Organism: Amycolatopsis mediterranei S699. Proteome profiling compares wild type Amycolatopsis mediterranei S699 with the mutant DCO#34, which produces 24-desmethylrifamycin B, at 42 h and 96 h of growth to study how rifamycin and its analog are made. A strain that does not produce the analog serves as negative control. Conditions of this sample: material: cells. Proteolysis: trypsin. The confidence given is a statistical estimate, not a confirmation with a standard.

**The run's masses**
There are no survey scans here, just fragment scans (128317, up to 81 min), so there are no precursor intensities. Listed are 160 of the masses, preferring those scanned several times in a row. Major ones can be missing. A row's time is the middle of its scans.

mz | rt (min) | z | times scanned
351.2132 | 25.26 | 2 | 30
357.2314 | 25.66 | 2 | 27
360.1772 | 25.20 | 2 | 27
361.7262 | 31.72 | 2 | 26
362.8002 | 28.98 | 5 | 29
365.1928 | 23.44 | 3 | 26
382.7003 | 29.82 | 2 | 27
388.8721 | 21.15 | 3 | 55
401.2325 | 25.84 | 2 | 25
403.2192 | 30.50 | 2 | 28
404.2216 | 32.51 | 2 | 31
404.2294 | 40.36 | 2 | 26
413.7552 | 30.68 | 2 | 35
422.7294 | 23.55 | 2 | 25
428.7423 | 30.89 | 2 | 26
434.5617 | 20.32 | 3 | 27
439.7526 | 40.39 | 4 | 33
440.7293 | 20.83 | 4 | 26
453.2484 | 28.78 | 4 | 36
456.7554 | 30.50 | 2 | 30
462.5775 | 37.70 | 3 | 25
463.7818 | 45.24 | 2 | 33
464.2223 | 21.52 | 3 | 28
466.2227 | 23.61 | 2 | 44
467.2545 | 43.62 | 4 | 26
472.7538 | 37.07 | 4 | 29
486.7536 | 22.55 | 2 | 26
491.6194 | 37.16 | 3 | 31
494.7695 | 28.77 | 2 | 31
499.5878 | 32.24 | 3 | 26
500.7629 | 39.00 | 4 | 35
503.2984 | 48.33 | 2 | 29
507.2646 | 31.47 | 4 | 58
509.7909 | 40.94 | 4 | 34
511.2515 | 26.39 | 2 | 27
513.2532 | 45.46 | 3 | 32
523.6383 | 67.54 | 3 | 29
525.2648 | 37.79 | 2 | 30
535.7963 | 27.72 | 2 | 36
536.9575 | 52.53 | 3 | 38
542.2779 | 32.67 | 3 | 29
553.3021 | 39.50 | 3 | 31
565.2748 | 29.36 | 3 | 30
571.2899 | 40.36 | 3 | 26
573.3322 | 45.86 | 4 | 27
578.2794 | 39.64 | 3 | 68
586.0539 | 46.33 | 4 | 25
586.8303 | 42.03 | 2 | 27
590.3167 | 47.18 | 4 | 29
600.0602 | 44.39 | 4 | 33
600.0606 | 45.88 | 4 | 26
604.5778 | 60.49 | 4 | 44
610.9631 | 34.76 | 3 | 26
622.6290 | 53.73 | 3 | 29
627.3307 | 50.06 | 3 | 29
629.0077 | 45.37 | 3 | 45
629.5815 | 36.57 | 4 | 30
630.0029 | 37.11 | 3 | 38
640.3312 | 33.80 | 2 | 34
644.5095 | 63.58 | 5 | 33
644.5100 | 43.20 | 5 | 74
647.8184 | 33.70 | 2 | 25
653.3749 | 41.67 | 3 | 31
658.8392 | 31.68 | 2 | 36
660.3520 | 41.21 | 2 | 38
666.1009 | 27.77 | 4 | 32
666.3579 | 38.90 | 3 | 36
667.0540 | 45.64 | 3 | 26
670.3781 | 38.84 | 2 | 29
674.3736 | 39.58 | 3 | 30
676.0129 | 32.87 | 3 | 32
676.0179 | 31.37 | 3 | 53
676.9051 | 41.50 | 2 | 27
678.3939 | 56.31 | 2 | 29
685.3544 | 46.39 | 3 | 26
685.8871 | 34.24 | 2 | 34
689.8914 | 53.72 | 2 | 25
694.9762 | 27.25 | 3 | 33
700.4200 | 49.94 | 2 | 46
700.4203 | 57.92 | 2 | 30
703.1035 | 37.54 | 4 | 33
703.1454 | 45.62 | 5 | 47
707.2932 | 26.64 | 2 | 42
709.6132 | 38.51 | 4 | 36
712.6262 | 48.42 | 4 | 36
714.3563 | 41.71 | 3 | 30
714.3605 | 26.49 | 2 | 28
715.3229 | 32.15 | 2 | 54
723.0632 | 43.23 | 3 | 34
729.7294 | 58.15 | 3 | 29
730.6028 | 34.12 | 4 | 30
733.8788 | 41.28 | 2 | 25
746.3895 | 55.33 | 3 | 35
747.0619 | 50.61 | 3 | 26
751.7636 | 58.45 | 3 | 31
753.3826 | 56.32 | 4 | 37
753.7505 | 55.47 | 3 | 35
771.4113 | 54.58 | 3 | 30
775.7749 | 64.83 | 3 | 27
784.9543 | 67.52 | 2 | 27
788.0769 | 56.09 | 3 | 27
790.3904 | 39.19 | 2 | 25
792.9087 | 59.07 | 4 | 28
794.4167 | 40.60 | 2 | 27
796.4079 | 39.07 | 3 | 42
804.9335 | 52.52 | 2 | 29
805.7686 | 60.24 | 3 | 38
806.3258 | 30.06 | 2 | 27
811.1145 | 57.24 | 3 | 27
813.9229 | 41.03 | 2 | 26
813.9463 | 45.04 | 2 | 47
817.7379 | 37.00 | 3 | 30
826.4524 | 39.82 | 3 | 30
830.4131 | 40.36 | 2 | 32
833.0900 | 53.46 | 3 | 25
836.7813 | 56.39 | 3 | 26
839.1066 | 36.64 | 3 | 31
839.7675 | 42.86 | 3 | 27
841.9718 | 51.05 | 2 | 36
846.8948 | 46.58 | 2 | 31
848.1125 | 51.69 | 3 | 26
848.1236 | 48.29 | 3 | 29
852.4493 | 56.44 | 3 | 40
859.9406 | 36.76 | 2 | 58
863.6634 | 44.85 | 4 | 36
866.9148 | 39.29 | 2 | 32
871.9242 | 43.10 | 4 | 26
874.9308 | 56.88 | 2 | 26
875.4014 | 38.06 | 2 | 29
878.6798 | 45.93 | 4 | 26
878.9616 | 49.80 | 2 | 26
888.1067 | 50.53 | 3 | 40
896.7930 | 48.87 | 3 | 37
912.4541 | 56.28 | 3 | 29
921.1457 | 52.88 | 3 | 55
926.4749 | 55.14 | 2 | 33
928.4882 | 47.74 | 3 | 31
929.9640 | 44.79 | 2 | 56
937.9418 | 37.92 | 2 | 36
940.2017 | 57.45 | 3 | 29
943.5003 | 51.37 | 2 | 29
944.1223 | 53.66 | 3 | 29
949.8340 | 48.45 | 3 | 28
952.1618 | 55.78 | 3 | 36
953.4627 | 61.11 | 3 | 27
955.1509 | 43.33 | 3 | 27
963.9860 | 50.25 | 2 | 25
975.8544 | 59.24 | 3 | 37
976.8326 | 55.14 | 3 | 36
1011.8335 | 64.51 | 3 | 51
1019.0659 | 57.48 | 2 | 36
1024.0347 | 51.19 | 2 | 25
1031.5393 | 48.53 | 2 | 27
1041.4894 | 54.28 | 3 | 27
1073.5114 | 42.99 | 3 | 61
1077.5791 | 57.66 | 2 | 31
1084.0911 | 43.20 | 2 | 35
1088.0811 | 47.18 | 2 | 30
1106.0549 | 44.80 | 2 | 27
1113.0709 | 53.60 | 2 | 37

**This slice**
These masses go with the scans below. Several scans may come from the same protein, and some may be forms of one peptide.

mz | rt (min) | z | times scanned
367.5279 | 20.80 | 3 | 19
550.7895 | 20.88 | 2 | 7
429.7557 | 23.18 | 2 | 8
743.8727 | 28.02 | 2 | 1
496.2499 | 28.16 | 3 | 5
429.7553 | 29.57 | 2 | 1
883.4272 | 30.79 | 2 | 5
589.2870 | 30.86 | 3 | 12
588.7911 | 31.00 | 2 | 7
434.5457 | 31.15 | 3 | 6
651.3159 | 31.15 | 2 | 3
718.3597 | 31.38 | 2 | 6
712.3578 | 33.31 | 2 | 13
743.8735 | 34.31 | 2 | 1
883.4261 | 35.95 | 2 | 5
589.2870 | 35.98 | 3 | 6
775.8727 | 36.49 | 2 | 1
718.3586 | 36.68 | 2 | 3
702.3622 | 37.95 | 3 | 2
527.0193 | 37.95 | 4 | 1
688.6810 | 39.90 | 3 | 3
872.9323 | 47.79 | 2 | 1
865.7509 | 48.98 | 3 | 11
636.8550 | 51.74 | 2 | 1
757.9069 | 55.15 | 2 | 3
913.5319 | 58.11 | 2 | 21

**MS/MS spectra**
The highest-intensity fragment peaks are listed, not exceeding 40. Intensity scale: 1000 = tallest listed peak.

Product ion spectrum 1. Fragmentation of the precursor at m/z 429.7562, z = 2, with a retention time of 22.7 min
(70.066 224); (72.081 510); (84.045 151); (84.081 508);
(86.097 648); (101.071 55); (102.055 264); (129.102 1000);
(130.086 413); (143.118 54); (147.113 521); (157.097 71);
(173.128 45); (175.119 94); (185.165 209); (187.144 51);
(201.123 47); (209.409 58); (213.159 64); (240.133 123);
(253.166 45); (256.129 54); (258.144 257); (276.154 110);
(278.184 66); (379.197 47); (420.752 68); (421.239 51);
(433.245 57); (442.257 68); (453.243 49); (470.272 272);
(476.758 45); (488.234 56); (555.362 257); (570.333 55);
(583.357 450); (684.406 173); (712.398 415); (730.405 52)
What it could be:
#1 IREAIEK, 0.95
From: Chaperone protein DnaK (dnaK, A0A9R0P7W7)
Interpreted peaks:
129.102,y(1)-H2O
86.097,L/I immonium
147.113,y(1)
84.081,K-NH3 immonium
583.357,b(5)
712.398,b(6)
130.086,y(1)-NH3
470.272,b(4)
102.055,E immonium
258.144,y(2)-H2O
555.362,a(5)
684.406,a(6)
84.045,E-H2O immonium
276.154,y(2)
420.752,parent-H2O^2
421.239,parent-NH3^2
453.243,b(4)-NH3
253.166,b(2)-NH3

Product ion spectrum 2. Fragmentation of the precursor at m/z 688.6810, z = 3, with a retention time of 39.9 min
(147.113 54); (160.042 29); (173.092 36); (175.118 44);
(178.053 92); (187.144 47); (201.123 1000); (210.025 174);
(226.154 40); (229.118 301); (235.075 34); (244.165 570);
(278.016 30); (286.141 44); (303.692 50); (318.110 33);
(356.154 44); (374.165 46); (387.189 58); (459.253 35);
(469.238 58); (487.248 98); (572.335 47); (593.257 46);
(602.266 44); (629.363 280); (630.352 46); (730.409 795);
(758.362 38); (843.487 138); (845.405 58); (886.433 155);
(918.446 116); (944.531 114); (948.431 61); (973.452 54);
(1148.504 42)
What it could be:
#1 DLGTNKEQSM[Oxidation]TITGGSALPK, 0.99
From: Chaperone protein DnaK (dnaK, A0A9R0P7W7)
Interpreted peaks:
201.123,a(2)
730.409,y(8)
244.165,y(2)
229.118,b(2)
629.363,y(7)
886.433,b(8)
843.487,y(9)
918.446,y(18)^2
944.531,y(10)
387.189,b(4)
845.405,b(17)-H2O^2
147.113,y(1)
973.452,b(9)
572.335,y(6)
286.141,b(3)
602.266,b(11)-H2O^2
226.154,y(2)-H2O
758.362,b(7)
235.075,internal-SM[Oxidation]

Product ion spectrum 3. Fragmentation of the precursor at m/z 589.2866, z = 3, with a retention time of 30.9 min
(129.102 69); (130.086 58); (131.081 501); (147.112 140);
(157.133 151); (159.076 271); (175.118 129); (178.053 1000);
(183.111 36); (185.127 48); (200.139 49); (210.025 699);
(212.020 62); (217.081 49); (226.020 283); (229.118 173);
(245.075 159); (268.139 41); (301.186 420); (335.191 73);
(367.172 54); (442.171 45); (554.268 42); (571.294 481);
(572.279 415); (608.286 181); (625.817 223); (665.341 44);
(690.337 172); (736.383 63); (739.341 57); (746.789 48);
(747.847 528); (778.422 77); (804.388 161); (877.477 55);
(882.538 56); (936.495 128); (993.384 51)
What it could be:
#1 SAIDEANESLKGTDSTK, 0.99
From: Chaperone protein DnaK (dnaK, A0A9R0P7W7)
Interpreted peaks:
747.847,y(14)^2
131.081,a(2)
159.076,b(2)
625.817,y(12)^2
608.286,y(6)
690.337,y(13)^2
804.388,y(15)^2
147.112,y(1)
936.495,y(9)
335.191,y(3)
129.102,y(1)-H2O
736.383,y(7)
130.086,y(1)-NH3
739.341,y(14)-NH3^2

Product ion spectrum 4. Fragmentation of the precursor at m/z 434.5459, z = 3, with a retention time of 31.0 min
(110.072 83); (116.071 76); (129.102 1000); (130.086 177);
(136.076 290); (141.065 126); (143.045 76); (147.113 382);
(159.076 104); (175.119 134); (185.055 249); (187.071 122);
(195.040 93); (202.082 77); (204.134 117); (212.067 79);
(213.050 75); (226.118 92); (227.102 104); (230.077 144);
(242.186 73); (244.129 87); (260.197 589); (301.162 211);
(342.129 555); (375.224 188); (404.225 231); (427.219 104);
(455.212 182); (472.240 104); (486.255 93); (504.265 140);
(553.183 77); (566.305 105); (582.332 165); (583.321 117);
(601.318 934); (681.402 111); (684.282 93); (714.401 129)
What it could be:
#1 DNDDKLPEDLK, 0.99
From: Chaperone protein DnaK (dnaK, A0A9R0P7W7)
Interpreted peaks:
129.102,y(1)-H2O
601.318,y(5)
260.197,y(2)
342.129,internal-PED
147.113,y(1)
301.162,y(5)^2
375.224,y(3)
455.212,internal-LPED
130.086,y(1)-NH3
230.077,b(2)
504.265,y(4)
714.401,y(6)
227.102,internal-PE
472.240,internal-DDKL
684.282,b(6)-NH3
486.255,y(4)-H2O
244.129,internal-DK
212.067,b(2)-H2O
202.082,a(2)
213.050,b(2)-NH3
242.186,y(2)-H2O

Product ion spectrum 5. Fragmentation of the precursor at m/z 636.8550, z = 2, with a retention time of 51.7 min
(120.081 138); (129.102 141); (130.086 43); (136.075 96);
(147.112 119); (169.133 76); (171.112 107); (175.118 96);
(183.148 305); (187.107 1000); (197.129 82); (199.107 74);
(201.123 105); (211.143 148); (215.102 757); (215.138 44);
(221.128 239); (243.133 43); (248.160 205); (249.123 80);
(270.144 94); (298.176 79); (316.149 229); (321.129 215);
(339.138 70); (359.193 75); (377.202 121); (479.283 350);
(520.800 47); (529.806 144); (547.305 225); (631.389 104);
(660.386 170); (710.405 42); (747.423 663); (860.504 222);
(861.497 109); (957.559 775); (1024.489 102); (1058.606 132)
What it could be:
#1 DVTPLSLGIETK, 0.99
From: Chaperone protein DnaK (dnaK, A0A9R0P7W7)
Interpreted peaks:
187.107,a(2)
957.559,y(9)
215.102,b(2)
747.423,y(7)
479.283,y(9)^2
183.148,internal-PL-CO
316.149,b(3)
547.305,y(5)
860.504,y(8)
248.160,y(2)
660.386,y(6)
211.143,internal-PL
529.806,y(10)^2
129.102,y(1)-H2O
1058.606,y(10)
377.202,y(3)
147.112,y(1)
171.112,internal-LG
201.123,internal-VT
298.176,internal-VTP
359.193,y(3)-H2O
199.107,internal-TP
520.800,y(10)-H2O^2
215.138,internal-IE-CO
243.133,internal-IE
130.086,y(1)-NH3

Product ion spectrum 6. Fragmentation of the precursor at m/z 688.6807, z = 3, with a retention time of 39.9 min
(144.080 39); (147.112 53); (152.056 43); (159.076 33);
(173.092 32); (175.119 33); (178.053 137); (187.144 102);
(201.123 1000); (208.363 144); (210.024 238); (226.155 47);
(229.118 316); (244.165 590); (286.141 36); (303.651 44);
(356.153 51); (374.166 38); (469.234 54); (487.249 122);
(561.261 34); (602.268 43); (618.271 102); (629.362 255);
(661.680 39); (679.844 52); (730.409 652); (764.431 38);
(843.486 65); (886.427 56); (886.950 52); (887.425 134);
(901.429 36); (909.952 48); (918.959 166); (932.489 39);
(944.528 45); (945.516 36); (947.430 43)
Same precursor as scan 2 and at about the same time. Recurring here: that scan's b(2), b(3), b(8), y(1), y(2), y(7), y(8) and y(9).
What it could be:
#1 DLGTNKEQSM[Oxidation]TITGGSALPK, 0.90
From: Chaperone protein DnaK (dnaK, A0A9R0P7W7)
Interpreted peaks:
201.123,a(2)
730.409,y(8)
244.165,y(2)
229.118,b(2)
629.362,y(7)
843.486,y(9)
886.427,b(8)
147.112,y(1)
909.952,y(18)-NH3^2
226.155,y(2)-H2O
602.268,b(11)-H2O^2
286.141,b(3)
159.076,internal-GT

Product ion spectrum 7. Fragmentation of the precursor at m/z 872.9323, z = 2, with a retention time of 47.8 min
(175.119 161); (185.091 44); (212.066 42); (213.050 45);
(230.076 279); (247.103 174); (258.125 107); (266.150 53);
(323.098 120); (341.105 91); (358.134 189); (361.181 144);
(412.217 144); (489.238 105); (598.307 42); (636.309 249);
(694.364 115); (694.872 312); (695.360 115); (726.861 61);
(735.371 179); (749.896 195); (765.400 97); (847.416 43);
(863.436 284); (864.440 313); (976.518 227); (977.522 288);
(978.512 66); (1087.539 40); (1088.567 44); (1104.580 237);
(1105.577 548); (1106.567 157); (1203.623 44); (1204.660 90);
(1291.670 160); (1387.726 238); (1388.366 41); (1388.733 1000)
What it could be:
#1 DNQPSVQIQVFQGER, 0.99
From: Chaperone protein DnaK (dnaK, A0A9R0P7W7)
Interpreted peaks:
864.440,y(7) iso1
863.436,y(7)
230.076,b(2)
636.309,y(5)
1387.726,y(12)
1104.580,y(9)
976.518,y(8)
358.134,b(3)
735.371,y(6)
175.119,y(1)
361.181,y(3)
412.217,internal-QPSV
694.364,y(12)^2
489.238,y(4)
341.105,b(3)-NH3
213.050,b(2)-NH3
185.091,internal-PS
212.066,b(2)-H2O
1087.539,y(9)-NH3

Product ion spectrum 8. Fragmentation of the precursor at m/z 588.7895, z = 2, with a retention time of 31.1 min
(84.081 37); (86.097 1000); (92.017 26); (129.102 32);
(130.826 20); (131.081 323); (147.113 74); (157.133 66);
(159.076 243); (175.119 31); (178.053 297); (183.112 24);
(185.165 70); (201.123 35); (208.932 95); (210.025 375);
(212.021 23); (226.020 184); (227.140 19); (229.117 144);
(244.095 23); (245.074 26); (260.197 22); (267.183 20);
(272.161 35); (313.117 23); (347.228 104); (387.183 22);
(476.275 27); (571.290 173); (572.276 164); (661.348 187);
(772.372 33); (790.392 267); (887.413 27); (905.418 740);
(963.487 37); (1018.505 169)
Relative to scan 3, the neutral mass is about 589.27 Da lighter. Recurring here: that scan's b(2) and y(1). Moved by the same mass: scan 3's y(9) to 347.228 (y(3) here).
What it could be:
#1 SAIDEANESLK, 0.99
From: Chaperone protein DnaK (dnaK, A0A9R0P7W7)
Interpreted peaks:
86.097,L/I immonium
905.418,y(8)
131.081,a(2)
790.392,y(7)
159.076,b(2)
661.348,y(6)
1018.505,y(9)
229.117,internal-ID
347.228,y(3)
147.113,y(1)
84.081,K-NH3 immonium
201.123,internal-SL
272.161,b(3)
129.102,y(1)-H2O
887.413,y(8)-H2O
476.275,y(4)
183.112,internal-SL-H2O
244.095,internal-NE
260.197,y(2)
387.183,b(4)

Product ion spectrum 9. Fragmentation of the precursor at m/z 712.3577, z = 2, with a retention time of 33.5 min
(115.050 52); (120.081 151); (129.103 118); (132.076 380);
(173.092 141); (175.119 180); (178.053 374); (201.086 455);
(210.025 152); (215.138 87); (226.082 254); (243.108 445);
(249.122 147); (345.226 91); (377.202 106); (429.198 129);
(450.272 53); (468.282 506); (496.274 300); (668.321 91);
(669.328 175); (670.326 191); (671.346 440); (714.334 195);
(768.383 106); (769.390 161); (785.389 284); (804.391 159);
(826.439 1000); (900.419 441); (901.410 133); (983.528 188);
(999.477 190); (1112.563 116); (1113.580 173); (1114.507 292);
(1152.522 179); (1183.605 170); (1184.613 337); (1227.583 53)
What it could be:
#1 NQAETLVYQTEK, 0.90
From: Chaperone protein DnaK (dnaK, A0A9R0P7W7)
Interpreted peaks:
243.108,b(2)
226.082,b(2)-NH3
129.103,y(1)-H2O
377.202,y(3)
668.321,y(5)

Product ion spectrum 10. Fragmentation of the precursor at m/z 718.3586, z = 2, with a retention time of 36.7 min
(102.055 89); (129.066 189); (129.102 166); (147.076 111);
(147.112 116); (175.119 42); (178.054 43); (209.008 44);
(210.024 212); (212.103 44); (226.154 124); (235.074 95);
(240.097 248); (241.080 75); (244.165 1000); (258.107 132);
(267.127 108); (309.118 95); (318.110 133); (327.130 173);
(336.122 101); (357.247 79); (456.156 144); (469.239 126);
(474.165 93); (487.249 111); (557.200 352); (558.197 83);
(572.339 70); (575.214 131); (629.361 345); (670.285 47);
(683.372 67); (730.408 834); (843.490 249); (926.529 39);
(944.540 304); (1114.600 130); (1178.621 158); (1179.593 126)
Against scan 6, the neutral mass is about 628.32 Da lighter. Shared peaks include scan 6's y(1), y(2), y(7), y(8) and y(9). Shifted by that mass: that scan's b(8) to 258.107 (b(2) here).
What it could be:
#1 EQSM[Oxidation]TITGGSALPK, 0.99
From: Chaperone protein DnaK (dnaK, A0A9R0P7W7)
Interpreted peaks:
244.165,y(2)
730.408,y(8)
629.361,y(7)
944.540,y(10)
843.490,y(9)
240.097,b(2)-H2O
327.130,b(3)-H2O
129.102,y(1)-H2O
318.110,internal-SM[Oxidation]T-H2O
258.107,b(2)
575.214,b(5)-H2O
226.154,y(2)-H2O
147.112,y(1)
336.122,internal-SM[Oxidation]T
235.074,internal-SM[Oxidation]
474.165,b(4)-H2O
102.055,a(1)
357.247,y(3)
241.080,b(2)-NH3
572.339,y(6)
926.529,y(10)-H2O

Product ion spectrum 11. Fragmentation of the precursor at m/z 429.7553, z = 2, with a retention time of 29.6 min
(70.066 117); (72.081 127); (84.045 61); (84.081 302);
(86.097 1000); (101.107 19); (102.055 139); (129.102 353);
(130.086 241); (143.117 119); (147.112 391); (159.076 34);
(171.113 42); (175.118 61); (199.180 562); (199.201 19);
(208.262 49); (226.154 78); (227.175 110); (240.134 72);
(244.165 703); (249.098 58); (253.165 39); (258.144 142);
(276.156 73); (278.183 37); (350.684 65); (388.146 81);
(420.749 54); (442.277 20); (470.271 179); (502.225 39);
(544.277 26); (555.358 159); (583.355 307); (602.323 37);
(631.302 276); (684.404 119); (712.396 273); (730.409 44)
Same precursor as scan 1, but 7 min later. The peaks in common include scan 1's b(4), b(5), b(6), y(1) and y(2).
What it could be:
#1 IREAIEK, 0.90
From: Chaperone protein DnaK (dnaK, A0A9R0P7W7)
Interpreted peaks:
86.097,L/I immonium
147.112,y(1)
129.102,y(1)-H2O
583.355,b(5)
84.081,K-NH3 immonium
712.396,b(6)
130.086,y(1)-NH3
470.271,b(4)
555.358,a(5)
258.144,y(2)-H2O
102.055,E immonium
684.404,a(6)
276.156,y(2)
84.045,E-H2O immonium
420.749,parent-H2O^2
253.165,b(2)-NH3
442.277,a(4)
101.107,K immonium

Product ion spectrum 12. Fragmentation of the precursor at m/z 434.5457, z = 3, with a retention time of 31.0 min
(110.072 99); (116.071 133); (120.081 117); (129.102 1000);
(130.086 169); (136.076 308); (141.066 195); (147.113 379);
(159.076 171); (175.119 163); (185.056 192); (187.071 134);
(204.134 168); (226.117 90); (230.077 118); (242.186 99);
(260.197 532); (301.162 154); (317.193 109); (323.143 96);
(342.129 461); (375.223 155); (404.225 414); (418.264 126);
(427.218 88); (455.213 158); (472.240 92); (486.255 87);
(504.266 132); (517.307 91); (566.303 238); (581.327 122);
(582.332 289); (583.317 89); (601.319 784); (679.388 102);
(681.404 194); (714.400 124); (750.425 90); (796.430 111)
Same precursor as scan 4 and at about the same time. The peaks in common include that scan's b(2), y(1), y(2), y(3), y(4), y(5), y(5)^2 and y(6).
What it could be:
#1 DNDDKLPEDLK, 0.99
From: Chaperone protein DnaK (dnaK, A0A9R0P7W7)
Interpreted peaks:
129.102,y(1)-H2O
601.319,y(5)
260.197,y(2)
342.129,internal-PED
147.113,y(1)
130.086,y(1)-NH3
455.213,internal-LPED
375.223,y(3)
301.162,y(5)^2
504.266,y(4)
714.400,y(6)
230.077,b(2)
242.186,y(2)-H2O
472.240,internal-DDKL
486.255,y(4)-H2O

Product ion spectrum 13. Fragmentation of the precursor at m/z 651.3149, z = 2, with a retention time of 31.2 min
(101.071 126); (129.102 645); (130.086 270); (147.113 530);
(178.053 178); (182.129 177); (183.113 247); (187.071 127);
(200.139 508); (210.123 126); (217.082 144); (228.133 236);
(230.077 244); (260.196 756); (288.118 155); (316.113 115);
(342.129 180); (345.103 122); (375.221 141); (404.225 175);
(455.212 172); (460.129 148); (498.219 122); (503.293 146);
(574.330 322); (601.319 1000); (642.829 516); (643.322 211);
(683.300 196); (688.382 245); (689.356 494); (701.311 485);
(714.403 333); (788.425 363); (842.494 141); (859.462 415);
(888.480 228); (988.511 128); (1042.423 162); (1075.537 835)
Same neutral mass as scan 12, at another charge and at about the same time. Shared peaks include that scan's b(2), y(1), y(2), y(3), y(5) and y(6).
What it could be:
#1 DNDDKLPEDLK, 0.99
From: Chaperone protein DnaK (dnaK, A0A9R0P7W7)
Interpreted peaks:
601.319,y(5)
260.196,y(2)
129.102,y(1)-H2O
147.113,y(1)
701.311,b(6)
714.403,y(6)
130.086,y(1)-NH3
230.077,b(2)
683.300,b(6)-H2O
342.129,internal-PED
455.212,internal-LPED
1042.423,b(9)
460.129,b(4)
375.221,y(3)
842.494,y(7)
345.103,b(3)
Probable co-eluting peptide: QVSEAVDAVGATR/2 at m/z 651.84, with b(2) 228.133, y(4) 404.225, y(5) 503.293, y(6) 574.330, y(7) 689.356, y(8) 788.425, y(9) 859.462, y(11) 1075.537

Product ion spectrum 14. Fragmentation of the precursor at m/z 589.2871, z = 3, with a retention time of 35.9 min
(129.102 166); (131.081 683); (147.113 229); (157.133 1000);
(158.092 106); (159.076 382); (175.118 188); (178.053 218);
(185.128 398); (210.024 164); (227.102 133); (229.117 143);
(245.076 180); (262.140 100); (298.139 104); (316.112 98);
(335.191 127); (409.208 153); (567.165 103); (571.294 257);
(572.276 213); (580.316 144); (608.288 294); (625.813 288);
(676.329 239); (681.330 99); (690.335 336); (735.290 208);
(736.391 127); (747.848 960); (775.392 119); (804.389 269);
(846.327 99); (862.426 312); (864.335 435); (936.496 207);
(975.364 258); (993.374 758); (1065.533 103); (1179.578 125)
The same precursor as scan 3, but 5 min later. Shared peaks include scan 3's y(1), y(3), y(6), y(9), y(12)^2, y(13)^2, y(14)^2 and y(15)^2.
What it could be:
#1 SAIDEANESLKGTDSTK, 0.99
From: Chaperone protein DnaK (dnaK, A0A9R0P7W7)
Interpreted peaks:
157.133,internal-AI-CO
747.848,y(14)^2
131.081,a(2)
185.128,internal-AI
159.076,b(2)
690.335,y(13)^2
608.288,y(6)
625.813,y(12)^2
804.389,y(15)^2
147.113,y(1)
936.496,y(9)
245.076,internal-DE
129.102,y(1)-H2O
229.117,internal-ID
335.191,y(3)
1179.578,y(11)
1065.533,y(10)
681.330,y(13)-H2O^2
316.112,internal-DEA

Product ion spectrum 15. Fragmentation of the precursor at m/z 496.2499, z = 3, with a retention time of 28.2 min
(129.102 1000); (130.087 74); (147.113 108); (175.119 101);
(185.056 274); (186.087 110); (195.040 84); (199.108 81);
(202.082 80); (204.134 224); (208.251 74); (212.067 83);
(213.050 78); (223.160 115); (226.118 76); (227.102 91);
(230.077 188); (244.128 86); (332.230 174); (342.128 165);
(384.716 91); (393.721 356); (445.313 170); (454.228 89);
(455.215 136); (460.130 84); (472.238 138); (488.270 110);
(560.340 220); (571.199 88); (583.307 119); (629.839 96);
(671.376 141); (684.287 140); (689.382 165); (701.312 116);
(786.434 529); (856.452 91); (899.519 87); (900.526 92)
Against scan 4, this peptide measures about 185.11 Da heavier. Recurring here: scan 4's b(2) and y(1). Moved by the same mass, divided by the ion's charge: that scan's y(2) to 445.313 (y(4) here), y(3) to 560.340 (y(5) here), y(4) to 689.382 (y(6) here), y(5) to 786.434 (y(7) here), y(5)^2 to 393.721 (y(7)^2 here).
What it could be:
#1 DNDDKLPEDLKGK, 0.99
From: Chaperone protein DnaK (dnaK, A0A9R0P7W7)
Interpreted peaks:
129.102,y(1)-H2O
786.434,y(7)
393.721,y(7)^2
204.134,y(2)
560.340,y(5)
230.077,b(2)
332.230,y(3)
445.313,y(4)
689.382,y(6)
342.128,internal-PED
671.376,y(6)-H2O
684.287,b(6)-NH3
472.238,internal-DDKL
455.215,internal-LPED
583.307,internal-PEDLK
701.312,b(6)
223.160,y(4)^2
147.113,y(1)
900.526,y(8) iso1
384.716,y(7)-H2O^2
227.102,internal-PE
571.199,b(5)-NH3
899.519,y(8)
244.128,internal-DK
460.130,b(4)
212.067,b(2)-H2O
199.108,internal-PE-CO
202.082,a(2)
213.050,b(2)-NH3
130.087,y(1)-NH3

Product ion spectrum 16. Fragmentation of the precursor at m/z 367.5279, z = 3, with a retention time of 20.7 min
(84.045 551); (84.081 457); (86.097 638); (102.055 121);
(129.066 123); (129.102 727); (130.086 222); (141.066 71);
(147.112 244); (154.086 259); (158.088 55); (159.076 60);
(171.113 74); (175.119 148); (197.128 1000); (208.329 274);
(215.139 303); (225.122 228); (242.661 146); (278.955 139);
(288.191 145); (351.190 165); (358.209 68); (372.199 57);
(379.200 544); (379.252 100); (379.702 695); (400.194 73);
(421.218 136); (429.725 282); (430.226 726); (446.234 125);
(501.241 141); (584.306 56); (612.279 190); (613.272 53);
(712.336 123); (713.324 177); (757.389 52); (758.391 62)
What it could be:
#1 ELTGGREPNK, 0.90
From: Chaperone protein DnaK (dnaK, A0A9R0P7W7)
Interpreted peaks:
129.102,y(1)-H2O
86.097,L/I immonium
84.045,E-H2O immonium
379.200,y(7)^2
84.081,K-NH3 immonium
215.139,a(2)
429.725,y(8)^2
147.112,y(1)
225.122,b(2)-H2O
130.086,y(1)-NH3
102.055,a(1)
400.194,internal-GGRE
358.209,y(3)
372.199,internal-TGGR
757.389,y(7)

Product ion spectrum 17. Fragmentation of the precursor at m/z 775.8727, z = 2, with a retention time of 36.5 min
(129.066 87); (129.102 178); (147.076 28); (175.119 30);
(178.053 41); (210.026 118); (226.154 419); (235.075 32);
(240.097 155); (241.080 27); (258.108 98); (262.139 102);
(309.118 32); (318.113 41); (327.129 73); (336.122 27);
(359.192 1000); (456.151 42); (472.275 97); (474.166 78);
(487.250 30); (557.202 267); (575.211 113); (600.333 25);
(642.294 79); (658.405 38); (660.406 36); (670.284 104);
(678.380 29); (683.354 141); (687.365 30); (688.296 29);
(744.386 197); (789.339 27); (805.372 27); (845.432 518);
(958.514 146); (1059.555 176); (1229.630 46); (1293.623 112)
Against scan 10, the neutral mass is about 115.03 Da heavier. Recurring here: that scan's b(2). Shifted by that mass: that scan's y(1) to 262.139 (y(2) here), y(2) to 359.192 (y(3) here), y(3) to 472.275 (y(4) here), y(6) to 687.365 (y(7) here), y(7) to 744.386 (y(8) here).
What it could be:
#1 EQSM[Oxidation]TITGGSALPKD, 0.99
From: Chaperone protein DnaK (dnaK, A0A9R0P7W7)
Interpreted peaks:
359.192,y(3)
845.432,y(9)
226.154,internal-PK
744.386,y(8)
1059.555,y(11)
240.097,b(2)-H2O
958.514,y(10)
575.211,b(5)-H2O
1293.623,y(13)
262.139,y(2)
258.108,b(2)
472.275,y(4)
474.166,b(4)-H2O
327.129,b(3)-H2O
1229.630,y(13)-CH4SO
318.113,internal-SM[Oxidation]T-H2O
235.075,internal-SM[Oxidation]
687.365,y(7)
688.296,b(6)-H2O
241.080,b(2)-NH3
336.122,internal-SM[Oxidation]T
789.339,b(7)-H2O

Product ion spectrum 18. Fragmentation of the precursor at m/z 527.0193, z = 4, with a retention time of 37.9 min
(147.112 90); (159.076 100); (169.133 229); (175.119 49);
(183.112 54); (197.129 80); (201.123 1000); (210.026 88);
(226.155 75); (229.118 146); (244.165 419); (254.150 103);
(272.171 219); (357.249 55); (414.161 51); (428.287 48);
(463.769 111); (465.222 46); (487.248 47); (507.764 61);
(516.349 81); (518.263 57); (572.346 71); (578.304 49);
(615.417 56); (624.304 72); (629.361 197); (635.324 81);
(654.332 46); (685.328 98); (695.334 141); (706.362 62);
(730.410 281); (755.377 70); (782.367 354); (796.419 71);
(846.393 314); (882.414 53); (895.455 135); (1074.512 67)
What it could be:
#1 DLGTNKE[Carbamidomethyl]QSMTITGGSALPK, 0.15
#2 DLGTNKEQSM[Carbamidomethyl]TITGGSALPK, 0.05
#3 [Carbamidomethyl]-DLGTNKEQSMTITGGSALPK, 0.05
From: Chaperone protein DnaK (dnaK, A0A9R0P7W7), if the peptide is right
Interpreted peaks, taking the likeliest candidate:
201.123,a(2)
244.165,y(2)
730.410,y(8)
629.361,y(7)
229.118,b(2)
463.769,y(10)-H2O^2
159.076,internal-GT
147.112,y(1)
226.155,y(2)-H2O
357.249,y(3)
428.287,y(4)

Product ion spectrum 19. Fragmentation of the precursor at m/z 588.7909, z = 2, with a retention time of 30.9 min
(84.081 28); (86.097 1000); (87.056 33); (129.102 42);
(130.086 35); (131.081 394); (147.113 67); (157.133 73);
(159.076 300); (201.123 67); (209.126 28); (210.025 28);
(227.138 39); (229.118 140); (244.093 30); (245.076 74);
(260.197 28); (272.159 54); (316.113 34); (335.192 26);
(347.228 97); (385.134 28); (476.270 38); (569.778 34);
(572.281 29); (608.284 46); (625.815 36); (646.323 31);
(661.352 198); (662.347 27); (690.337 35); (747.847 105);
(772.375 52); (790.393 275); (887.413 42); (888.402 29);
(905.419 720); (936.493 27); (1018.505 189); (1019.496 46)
Same precursor as scan 8 and at about the same time. Shared peaks include that scan's y(1), y(2), y(3), y(4), y(6), y(7), y(8) and y(9).
What it could be:
#1 SAIDEANESLK, 0.99
From: Chaperone protein DnaK (dnaK, A0A9R0P7W7)
Interpreted peaks:
86.097,L/I immonium
905.419,y(8)
131.081,a(2)
159.076,b(2)
790.393,y(7)
661.352,y(6)
1018.505,y(9)
229.118,internal-ID
347.228,y(3)
245.076,internal-DE
147.113,y(1)
201.123,internal-SL
272.159,b(3)
772.375,y(7)-H2O
129.102,y(1)-H2O
887.413,y(8)-H2O
476.270,y(4)
130.086,y(1)-NH3
316.113,internal-DEA
87.056,N immonium
244.093,internal-NE
888.402,y(8)-NH3
260.197,y(2)
84.081,K-NH3 immonium

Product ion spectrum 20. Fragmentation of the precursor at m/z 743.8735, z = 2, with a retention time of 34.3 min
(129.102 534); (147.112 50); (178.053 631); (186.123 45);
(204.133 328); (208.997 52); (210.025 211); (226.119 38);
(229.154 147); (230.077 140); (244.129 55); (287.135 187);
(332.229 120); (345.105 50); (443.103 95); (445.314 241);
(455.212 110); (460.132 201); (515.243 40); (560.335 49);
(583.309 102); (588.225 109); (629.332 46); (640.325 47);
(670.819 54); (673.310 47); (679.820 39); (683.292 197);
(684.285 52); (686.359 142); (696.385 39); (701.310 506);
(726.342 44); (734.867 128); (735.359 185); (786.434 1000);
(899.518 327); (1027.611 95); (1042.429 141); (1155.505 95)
The same neutral mass as scan 15, at another charge, but 6 min later. Recurring here: scan 15's b(6), y(1), y(2), y(3), y(4), y(5), y(7) and y(8).
What it could be:
#1 DNDDKLPEDLKGK, 0.99
From: Chaperone protein DnaK (dnaK, A0A9R0P7W7)
Interpreted peaks:
786.434,y(7)
129.102,y(1)-H2O
701.310,b(6)
204.133,y(2)
899.518,y(8)
445.314,y(4)
460.132,b(4)
683.292,b(6)-H2O
735.359,parent-NH3^2
686.359,y(12)^2
1042.429,b(9)
230.077,b(2)
734.867,parent-H2O^2
332.229,y(3)
455.212,internal-LPED
588.225,b(5)
583.309,internal-PEDLK
1027.611,y(9)
1155.505,b(10)
443.103,b(4)-NH3
244.129,internal-DK
670.819,b(12)^2
684.285,b(6)-NH3
345.105,b(3)
147.112,y(1)
560.335,y(5)
673.310,a(6)
640.325,internal-PEDLKG
629.332,y(11)^2
186.123,y(2)-H2O

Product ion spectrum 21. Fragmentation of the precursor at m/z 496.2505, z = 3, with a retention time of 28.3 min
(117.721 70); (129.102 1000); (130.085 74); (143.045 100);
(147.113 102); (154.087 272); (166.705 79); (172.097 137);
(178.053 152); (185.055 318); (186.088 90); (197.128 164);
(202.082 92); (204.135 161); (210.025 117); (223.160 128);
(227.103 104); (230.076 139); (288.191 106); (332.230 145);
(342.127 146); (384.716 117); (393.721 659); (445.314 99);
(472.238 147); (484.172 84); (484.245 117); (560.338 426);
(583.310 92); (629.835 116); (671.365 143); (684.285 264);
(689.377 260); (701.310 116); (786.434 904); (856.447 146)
Same precursor as scan 15 and at about the same time. The peaks in common include that scan's y(2), y(3), y(4), y(4)^2, y(5), y(6), y(7) and y(7)^2.
What it could be:
#1 DNDDKLPEDLKGK, 0.99
From: Chaperone protein DnaK (dnaK, A0A9R0P7W7)
Interpreted peaks:
129.102,y(1)-H2O
786.434,y(7)
393.721,y(7)^2
560.338,y(5)
684.285,b(6)-NH3
689.377,y(6)
204.135,y(2)
472.238,internal-DDKL
342.127,internal-PED
332.230,y(3)
230.076,b(2)
223.160,y(4)^2
384.716,y(7)-H2O^2
701.310,b(6)
227.103,internal-PE
147.113,y(1)
445.314,y(4)
202.082,a(2)
583.310,internal-PEDLK
130.085,y(1)-NH3

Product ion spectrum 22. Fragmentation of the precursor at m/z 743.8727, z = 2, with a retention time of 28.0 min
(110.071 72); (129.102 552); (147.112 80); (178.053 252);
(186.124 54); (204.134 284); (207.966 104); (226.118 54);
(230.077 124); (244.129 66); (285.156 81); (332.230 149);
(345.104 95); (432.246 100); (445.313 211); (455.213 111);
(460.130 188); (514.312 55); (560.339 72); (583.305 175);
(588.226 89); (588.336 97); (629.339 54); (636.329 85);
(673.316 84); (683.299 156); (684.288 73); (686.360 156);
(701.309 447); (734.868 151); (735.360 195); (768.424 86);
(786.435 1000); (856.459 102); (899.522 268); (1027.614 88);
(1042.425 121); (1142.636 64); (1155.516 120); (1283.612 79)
Same neutral mass as scan 21, at another charge and at about the same time. The peaks in common include that scan's b(2), b(6), y(1), y(2), y(3), y(4), y(5) and y(7).
What it could be:
#1 DNDDKLPEDLKGK, 0.99
From: Chaperone protein DnaK (dnaK, A0A9R0P7W7)
Interpreted peaks:
786.435,y(7)
129.102,y(1)-H2O
701.309,b(6)
204.134,y(2)
899.522,y(8)
445.313,y(4)
735.360,parent-NH3^2
460.130,b(4)
583.305,internal-PEDLK
683.299,b(6)-H2O
686.360,y(12)^2
734.868,parent-H2O^2
332.230,y(3)
230.077,b(2)
1042.425,b(9)
1155.516,b(10)
455.213,internal-LPED
345.104,b(3)
588.226,b(5)
1027.614,y(9)
768.424,y(7)-H2O
673.316,a(6)
147.112,y(1)
1283.612,b(11)
684.288,b(6)-NH3
560.339,y(5)
244.129,internal-DK
1142.636,y(10)
514.312,y(9)^2
186.124,y(2)-H2O
629.339,y(11)^2

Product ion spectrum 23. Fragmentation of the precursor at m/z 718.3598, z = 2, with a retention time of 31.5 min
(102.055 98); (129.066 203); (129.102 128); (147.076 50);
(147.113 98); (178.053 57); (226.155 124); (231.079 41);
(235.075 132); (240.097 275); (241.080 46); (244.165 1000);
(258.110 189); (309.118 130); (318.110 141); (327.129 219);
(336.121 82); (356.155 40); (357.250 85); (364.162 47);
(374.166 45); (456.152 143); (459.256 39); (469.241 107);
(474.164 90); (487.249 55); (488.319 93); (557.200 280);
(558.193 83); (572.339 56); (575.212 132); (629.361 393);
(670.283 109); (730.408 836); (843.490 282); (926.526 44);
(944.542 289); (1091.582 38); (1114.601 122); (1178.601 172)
The same precursor as scan 10, but 5 min earlier. Recurring here: scan 10's y(1), y(2), y(3), y(6), y(7), y(8), y(9) and y(10).
What it could be:
#1 EQSM[Oxidation]TITGGSALPK, 0.99
From: Chaperone protein DnaK (dnaK, A0A9R0P7W7)
Interpreted peaks:
244.165,y(2)
730.408,y(8)
629.361,y(7)
944.542,y(10)
843.490,y(9)
240.097,b(2)-H2O
327.129,b(3)-H2O
258.110,b(2)
1178.601,y(12)
318.110,internal-SM[Oxidation]T-H2O
235.075,internal-SM[Oxidation]
575.212,b(5)-H2O
129.102,y(1)-H2O
226.155,y(2)-H2O
147.113,y(1)
102.055,a(1)
474.164,b(4)-H2O
357.250,y(3)
336.121,internal-SM[Oxidation]T
572.339,y(6)
241.080,b(2)-NH3
926.526,y(10)-H2O
1091.582,y(11)

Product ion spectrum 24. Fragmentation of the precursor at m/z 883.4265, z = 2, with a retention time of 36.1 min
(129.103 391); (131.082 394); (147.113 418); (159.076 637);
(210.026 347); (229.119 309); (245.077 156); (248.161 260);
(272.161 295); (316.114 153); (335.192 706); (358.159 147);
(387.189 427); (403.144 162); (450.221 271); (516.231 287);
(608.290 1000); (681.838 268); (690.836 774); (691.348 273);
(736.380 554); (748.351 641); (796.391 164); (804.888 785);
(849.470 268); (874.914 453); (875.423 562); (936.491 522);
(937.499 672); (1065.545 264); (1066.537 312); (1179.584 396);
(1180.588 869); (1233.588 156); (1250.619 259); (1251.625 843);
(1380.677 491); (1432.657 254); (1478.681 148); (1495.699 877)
The same neutral mass as scan 3, at another charge, but 5 min later. Shared peaks include scan 3's b(2), y(1), y(3), y(6), y(7) and y(9).
What it could be:
#1 SAIDEANESLKGTDSTK, 0.99
From: Chaperone protein DnaK (dnaK, A0A9R0P7W7)
Interpreted peaks:
608.290,y(6)
335.192,y(3)
159.076,b(2)
875.423,parent-NH3^2 iso1
736.380,y(7)
936.491,y(9)
874.914,parent-NH3^2
387.189,b(4)
147.113,y(1)
1179.584,y(11)
131.082,a(2)
129.103,y(1)-H2O
229.119,internal-ID
272.161,b(3)
516.231,b(5)
450.221,y(4)
849.470,y(8)
1065.545,y(10)
248.161,y(2)
1250.619,y(12)
245.077,internal-DE
1233.588,y(12)-NH3
316.114,internal-DEA
358.159,internal-IDE

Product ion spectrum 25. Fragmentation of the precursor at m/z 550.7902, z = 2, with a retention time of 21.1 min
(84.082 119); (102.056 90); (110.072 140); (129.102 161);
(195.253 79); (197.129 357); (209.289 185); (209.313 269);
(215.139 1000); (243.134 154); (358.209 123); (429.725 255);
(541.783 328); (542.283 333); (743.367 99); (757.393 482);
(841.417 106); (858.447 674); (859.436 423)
Same neutral mass as scan 16, in a different charge state and at about the same time. Shared peaks include that scan's y(3), y(7) and y(8)^2.
What it could be:
#1 ELTGGREPNK, 0.90
From: Chaperone protein DnaK (dnaK, A0A9R0P7W7)
Interpreted peaks:
215.139,a(2)
858.447,y(8)
757.393,y(7)
542.283,parent-H2O^2 iso1
541.783,parent-H2O^2
429.725,y(8)^2
129.102,y(1)-H2O
243.134,b(2)
358.209,y(3)
84.082,K-NH3 immonium
841.417,y(8)-NH3
743.367,b(7)
102.056,a(1)

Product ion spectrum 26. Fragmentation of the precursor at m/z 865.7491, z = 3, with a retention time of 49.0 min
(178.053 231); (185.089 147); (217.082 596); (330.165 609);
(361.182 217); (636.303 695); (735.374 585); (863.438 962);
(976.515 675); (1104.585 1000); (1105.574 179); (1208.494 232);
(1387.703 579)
Relative to scan 7, the neutral mass is about 850.38 Da heavier. Shared peaks include that scan's y(3), y(5), y(6), y(7), y(8) and y(9). Shifted by that mass: scan 7's b(3) to 1208.494 (b(11) here).
What it could be:
#1 SEIFSTADDNQPSVQIQVFQGER, 0.90
From: Chaperone protein DnaK (dnaK, A0A9R0P7W7)
Interpreted peaks:
1104.585,y(9)
863.438,y(7)
636.303,y(5)
976.515,y(8)
330.165,b(3)
217.082,b(2)
735.374,y(6)
1208.494,b(11)
361.182,y(3)

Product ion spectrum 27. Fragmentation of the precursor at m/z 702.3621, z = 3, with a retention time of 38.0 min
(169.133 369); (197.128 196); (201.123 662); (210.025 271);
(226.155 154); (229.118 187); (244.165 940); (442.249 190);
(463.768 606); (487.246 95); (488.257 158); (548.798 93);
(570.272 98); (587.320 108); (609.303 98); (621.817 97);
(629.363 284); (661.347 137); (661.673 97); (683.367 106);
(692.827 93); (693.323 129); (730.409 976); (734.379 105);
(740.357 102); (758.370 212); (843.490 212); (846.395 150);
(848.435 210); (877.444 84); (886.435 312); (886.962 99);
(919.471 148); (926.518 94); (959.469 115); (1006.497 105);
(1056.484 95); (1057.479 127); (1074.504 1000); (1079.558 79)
What it could be: unknown

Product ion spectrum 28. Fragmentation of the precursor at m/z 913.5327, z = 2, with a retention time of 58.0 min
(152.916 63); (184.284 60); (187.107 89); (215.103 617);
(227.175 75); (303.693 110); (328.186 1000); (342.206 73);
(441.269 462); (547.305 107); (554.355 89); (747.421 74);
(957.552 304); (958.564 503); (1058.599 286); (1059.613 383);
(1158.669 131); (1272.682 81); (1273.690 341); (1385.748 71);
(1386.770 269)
Compared with scan 5, this peptide measures about 553.36 Da heavier. The peaks in common include scan 5's b(2), y(5), y(7), y(9) and y(10).
What it could be:
#1 DVLLLDVTPLSLGIETK, 0.99
From: Chaperone protein DnaK (dnaK, A0A9R0P7W7)
Interpreted peaks:
328.186,b(3)
215.103,b(2)
441.269,b(4)
957.552,y(9)
1058.599,y(10)
547.305,y(5)
187.107,a(2)
554.355,b(5)
1272.682,y(12)
227.175,internal-LL
747.421,y(7)

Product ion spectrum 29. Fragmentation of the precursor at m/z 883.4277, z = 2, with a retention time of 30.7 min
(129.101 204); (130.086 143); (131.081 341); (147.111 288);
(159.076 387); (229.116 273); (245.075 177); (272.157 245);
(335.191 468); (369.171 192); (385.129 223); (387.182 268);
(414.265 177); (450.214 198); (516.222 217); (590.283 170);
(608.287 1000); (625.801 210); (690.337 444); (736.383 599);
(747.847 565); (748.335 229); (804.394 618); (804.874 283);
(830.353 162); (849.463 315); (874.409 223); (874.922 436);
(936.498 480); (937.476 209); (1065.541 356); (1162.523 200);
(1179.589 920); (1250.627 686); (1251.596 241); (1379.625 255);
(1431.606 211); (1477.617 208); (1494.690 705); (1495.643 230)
The same neutral mass as scan 14, in a different charge state, but 5 min earlier. The peaks in common include scan 14's y(3), y(6), y(9), y(10), y(11), y(13)^2, y(14)^2 and y(15)^2.
What it could be:
#1 SAIDEANESLKGTDSTK, 0.99
From: Chaperone protein DnaK (dnaK, A0A9R0P7W7)
Interpreted peaks:
608.287,y(6)
1179.589,y(11)
1494.690,y(14)
1250.627,y(12)
804.394,y(15)^2
736.383,y(7)
747.847,y(14)^2
936.498,y(9)
335.191,y(3)
690.337,y(13)^2
874.922,parent-NH3^2
159.076,b(2)
1065.541,y(10)
131.081,a(2)
849.463,y(8)
147.111,y(1)
387.182,b(4)
272.157,b(3)
874.409,parent-H2O^2
516.222,b(5)
129.101,y(1)-H2O
450.214,y(4)
369.171,b(4)-H2O
245.075,internal-DE
590.283,y(6)-H2O
830.353,b(8)
130.086,y(1)-NH3

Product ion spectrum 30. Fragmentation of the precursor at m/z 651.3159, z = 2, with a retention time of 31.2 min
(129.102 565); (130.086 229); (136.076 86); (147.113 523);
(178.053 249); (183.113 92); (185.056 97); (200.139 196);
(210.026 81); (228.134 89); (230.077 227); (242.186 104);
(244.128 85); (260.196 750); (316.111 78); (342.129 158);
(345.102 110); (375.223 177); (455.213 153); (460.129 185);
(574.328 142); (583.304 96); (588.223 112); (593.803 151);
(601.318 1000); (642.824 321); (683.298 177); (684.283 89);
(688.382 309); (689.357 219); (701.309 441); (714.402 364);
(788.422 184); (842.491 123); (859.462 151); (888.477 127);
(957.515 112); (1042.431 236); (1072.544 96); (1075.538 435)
Same neutral mass as scan 4, at another charge and at about the same time. The peaks in common include that scan's b(2), y(1), y(2), y(3), y(5) and y(6).
What it could be:
#1 DNDDKLPEDLK, 0.99
From: Chaperone protein DnaK (dnaK, A0A9R0P7W7)
Interpreted peaks:
601.318,y(5)
260.196,y(2)
129.102,y(1)-H2O
147.113,y(1)
701.309,b(6)
714.402,y(6)
1042.431,b(9)
130.086,y(1)-NH3
230.077,b(2)
460.129,b(4)
683.298,b(6)-H2O
375.223,y(3)
342.129,internal-PED
455.213,internal-LPED
593.803,y(10)^2
842.491,y(7)
957.515,y(8)
588.223,b(5)
345.102,b(3)
242.186,y(2)-H2O
583.304,y(5)-H2O
1072.544,y(9)
684.283,b(6)-NH3
244.128,internal-DK
Probable co-eluting peptide: QVSEAVDAVGATR/2 at m/z 651.84, with b(2) 228.134, y(6) 574.328, y(7) 689.357, y(8) 788.422, y(9) 859.462, y(11) 1075.538

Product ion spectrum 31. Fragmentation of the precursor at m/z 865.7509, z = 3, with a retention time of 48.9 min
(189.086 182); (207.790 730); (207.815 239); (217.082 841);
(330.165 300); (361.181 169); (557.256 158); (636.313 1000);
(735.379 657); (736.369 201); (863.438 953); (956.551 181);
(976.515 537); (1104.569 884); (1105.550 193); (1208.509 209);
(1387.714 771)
The same precursor as scan 26 and at about the same time. The peaks in common include that scan's b(3), b(11), y(3), y(5), y(6), y(7), y(8) and y(9).
What it could be:
#1 SEIFSTADDNQPSVQIQVFQGER, 0.90
From: Chaperone protein DnaK (dnaK, A0A9R0P7W7)
Interpreted peaks:
636.313,y(5)
863.438,y(7)
1104.569,y(9)
217.082,b(2)
1387.714,y(12)
735.379,y(6)
976.515,y(8)
330.165,b(3)
1208.509,b(11)
189.086,a(2)
361.181,y(3)

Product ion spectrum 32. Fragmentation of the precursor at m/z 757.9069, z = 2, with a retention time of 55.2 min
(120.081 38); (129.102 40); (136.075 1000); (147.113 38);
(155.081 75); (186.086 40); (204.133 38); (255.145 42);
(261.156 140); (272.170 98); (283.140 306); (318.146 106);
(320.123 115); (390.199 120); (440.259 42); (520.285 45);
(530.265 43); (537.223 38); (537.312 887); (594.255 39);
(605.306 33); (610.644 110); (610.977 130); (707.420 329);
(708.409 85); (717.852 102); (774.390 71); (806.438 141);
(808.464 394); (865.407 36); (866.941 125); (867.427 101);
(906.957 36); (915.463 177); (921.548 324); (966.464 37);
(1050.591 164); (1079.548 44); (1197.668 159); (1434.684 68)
What it could be:
#1 LGM[Oxidation]FELTGLPPAPR, 0.99
From: Chaperone protein DnaK (dnaK, A0A9R0P7W7)
Interpreted peaks:
537.312,y(5)
808.464,y(8)
707.420,y(7)
921.548,y(9)
1050.591,y(10)
1197.668,y(11)
390.199,internal-FEL
318.146,b(3)
272.170,y(2)
520.285,y(5)-NH3
440.259,y(4)
255.145,y(2)-NH3
594.255,b(5)
120.081,F immonium
865.407,b(8)

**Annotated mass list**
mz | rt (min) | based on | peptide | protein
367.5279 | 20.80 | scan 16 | ELTGGREPNK | dnaK
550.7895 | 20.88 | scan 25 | ELTGGREPNK | dnaK
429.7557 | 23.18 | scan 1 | IREAIEK | dnaK
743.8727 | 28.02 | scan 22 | DNDDKLPEDLKGK | dnaK
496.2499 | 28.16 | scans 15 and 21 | DNDDKLPEDLKGK | dnaK
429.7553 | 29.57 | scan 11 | IREAIEK | dnaK
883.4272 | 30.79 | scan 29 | SAIDEANESLKGTDSTK | dnaK
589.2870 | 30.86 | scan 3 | SAIDEANESLKGTDSTK | dnaK
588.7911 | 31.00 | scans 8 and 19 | SAIDEANESLK | dnaK
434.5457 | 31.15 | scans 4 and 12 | DNDDKLPEDLK | dnaK
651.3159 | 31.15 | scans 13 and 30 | DNDDKLPEDLK | dnaK
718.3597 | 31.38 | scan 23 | EQSM[Oxidation]TITGGSALPK | dnaK
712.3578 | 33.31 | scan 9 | NQAETLVYQTEK | dnaK
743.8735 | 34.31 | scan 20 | DNDDKLPEDLKGK | dnaK
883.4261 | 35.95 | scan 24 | SAIDEANESLKGTDSTK | dnaK
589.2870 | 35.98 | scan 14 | SAIDEANESLKGTDSTK | dnaK
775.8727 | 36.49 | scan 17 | EQSM[Oxidation]TITGGSALPKD | dnaK
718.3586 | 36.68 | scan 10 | EQSM[Oxidation]TITGGSALPK | dnaK
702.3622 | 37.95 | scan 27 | unlabelled | -
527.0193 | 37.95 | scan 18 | DLGTNKE[Carbamidomethyl]QSMTITGGSALPK (only a guess) | dnaK, if the peptide is right
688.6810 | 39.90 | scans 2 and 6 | DLGTNKEQSM[Oxidation]TITGGSALPK | dnaK
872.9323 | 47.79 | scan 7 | DNQPSVQIQVFQGER | dnaK
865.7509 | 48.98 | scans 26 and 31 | SEIFSTADDNQPSVQIQVFQGER | dnaK
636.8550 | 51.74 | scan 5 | DVTPLSLGIETK | dnaK
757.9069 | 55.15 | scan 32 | LGM[Oxidation]FELTGLPPAPR | dnaK
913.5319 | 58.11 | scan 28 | DVLLLDVTPLSLGIETK | dnaK

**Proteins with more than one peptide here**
- Scans 1, 2, 3, 4, 5, 6, 7, 8, 9, 10, 11, 12, 13, 14, 15, 16, 17, 19, 20, 21, 22, 23, 24, 25, 26, 28, 29, 30, 31 and 32: 15 peptides of Chaperone protein DnaK (dnaK, A0A9R0P7W7). These scans cover residues 328-337, 362-378, 397-419, 428-441, 464-484, 511-522, 526-538 and 541-564 of its 624 residues. Scan 18 may belong here too.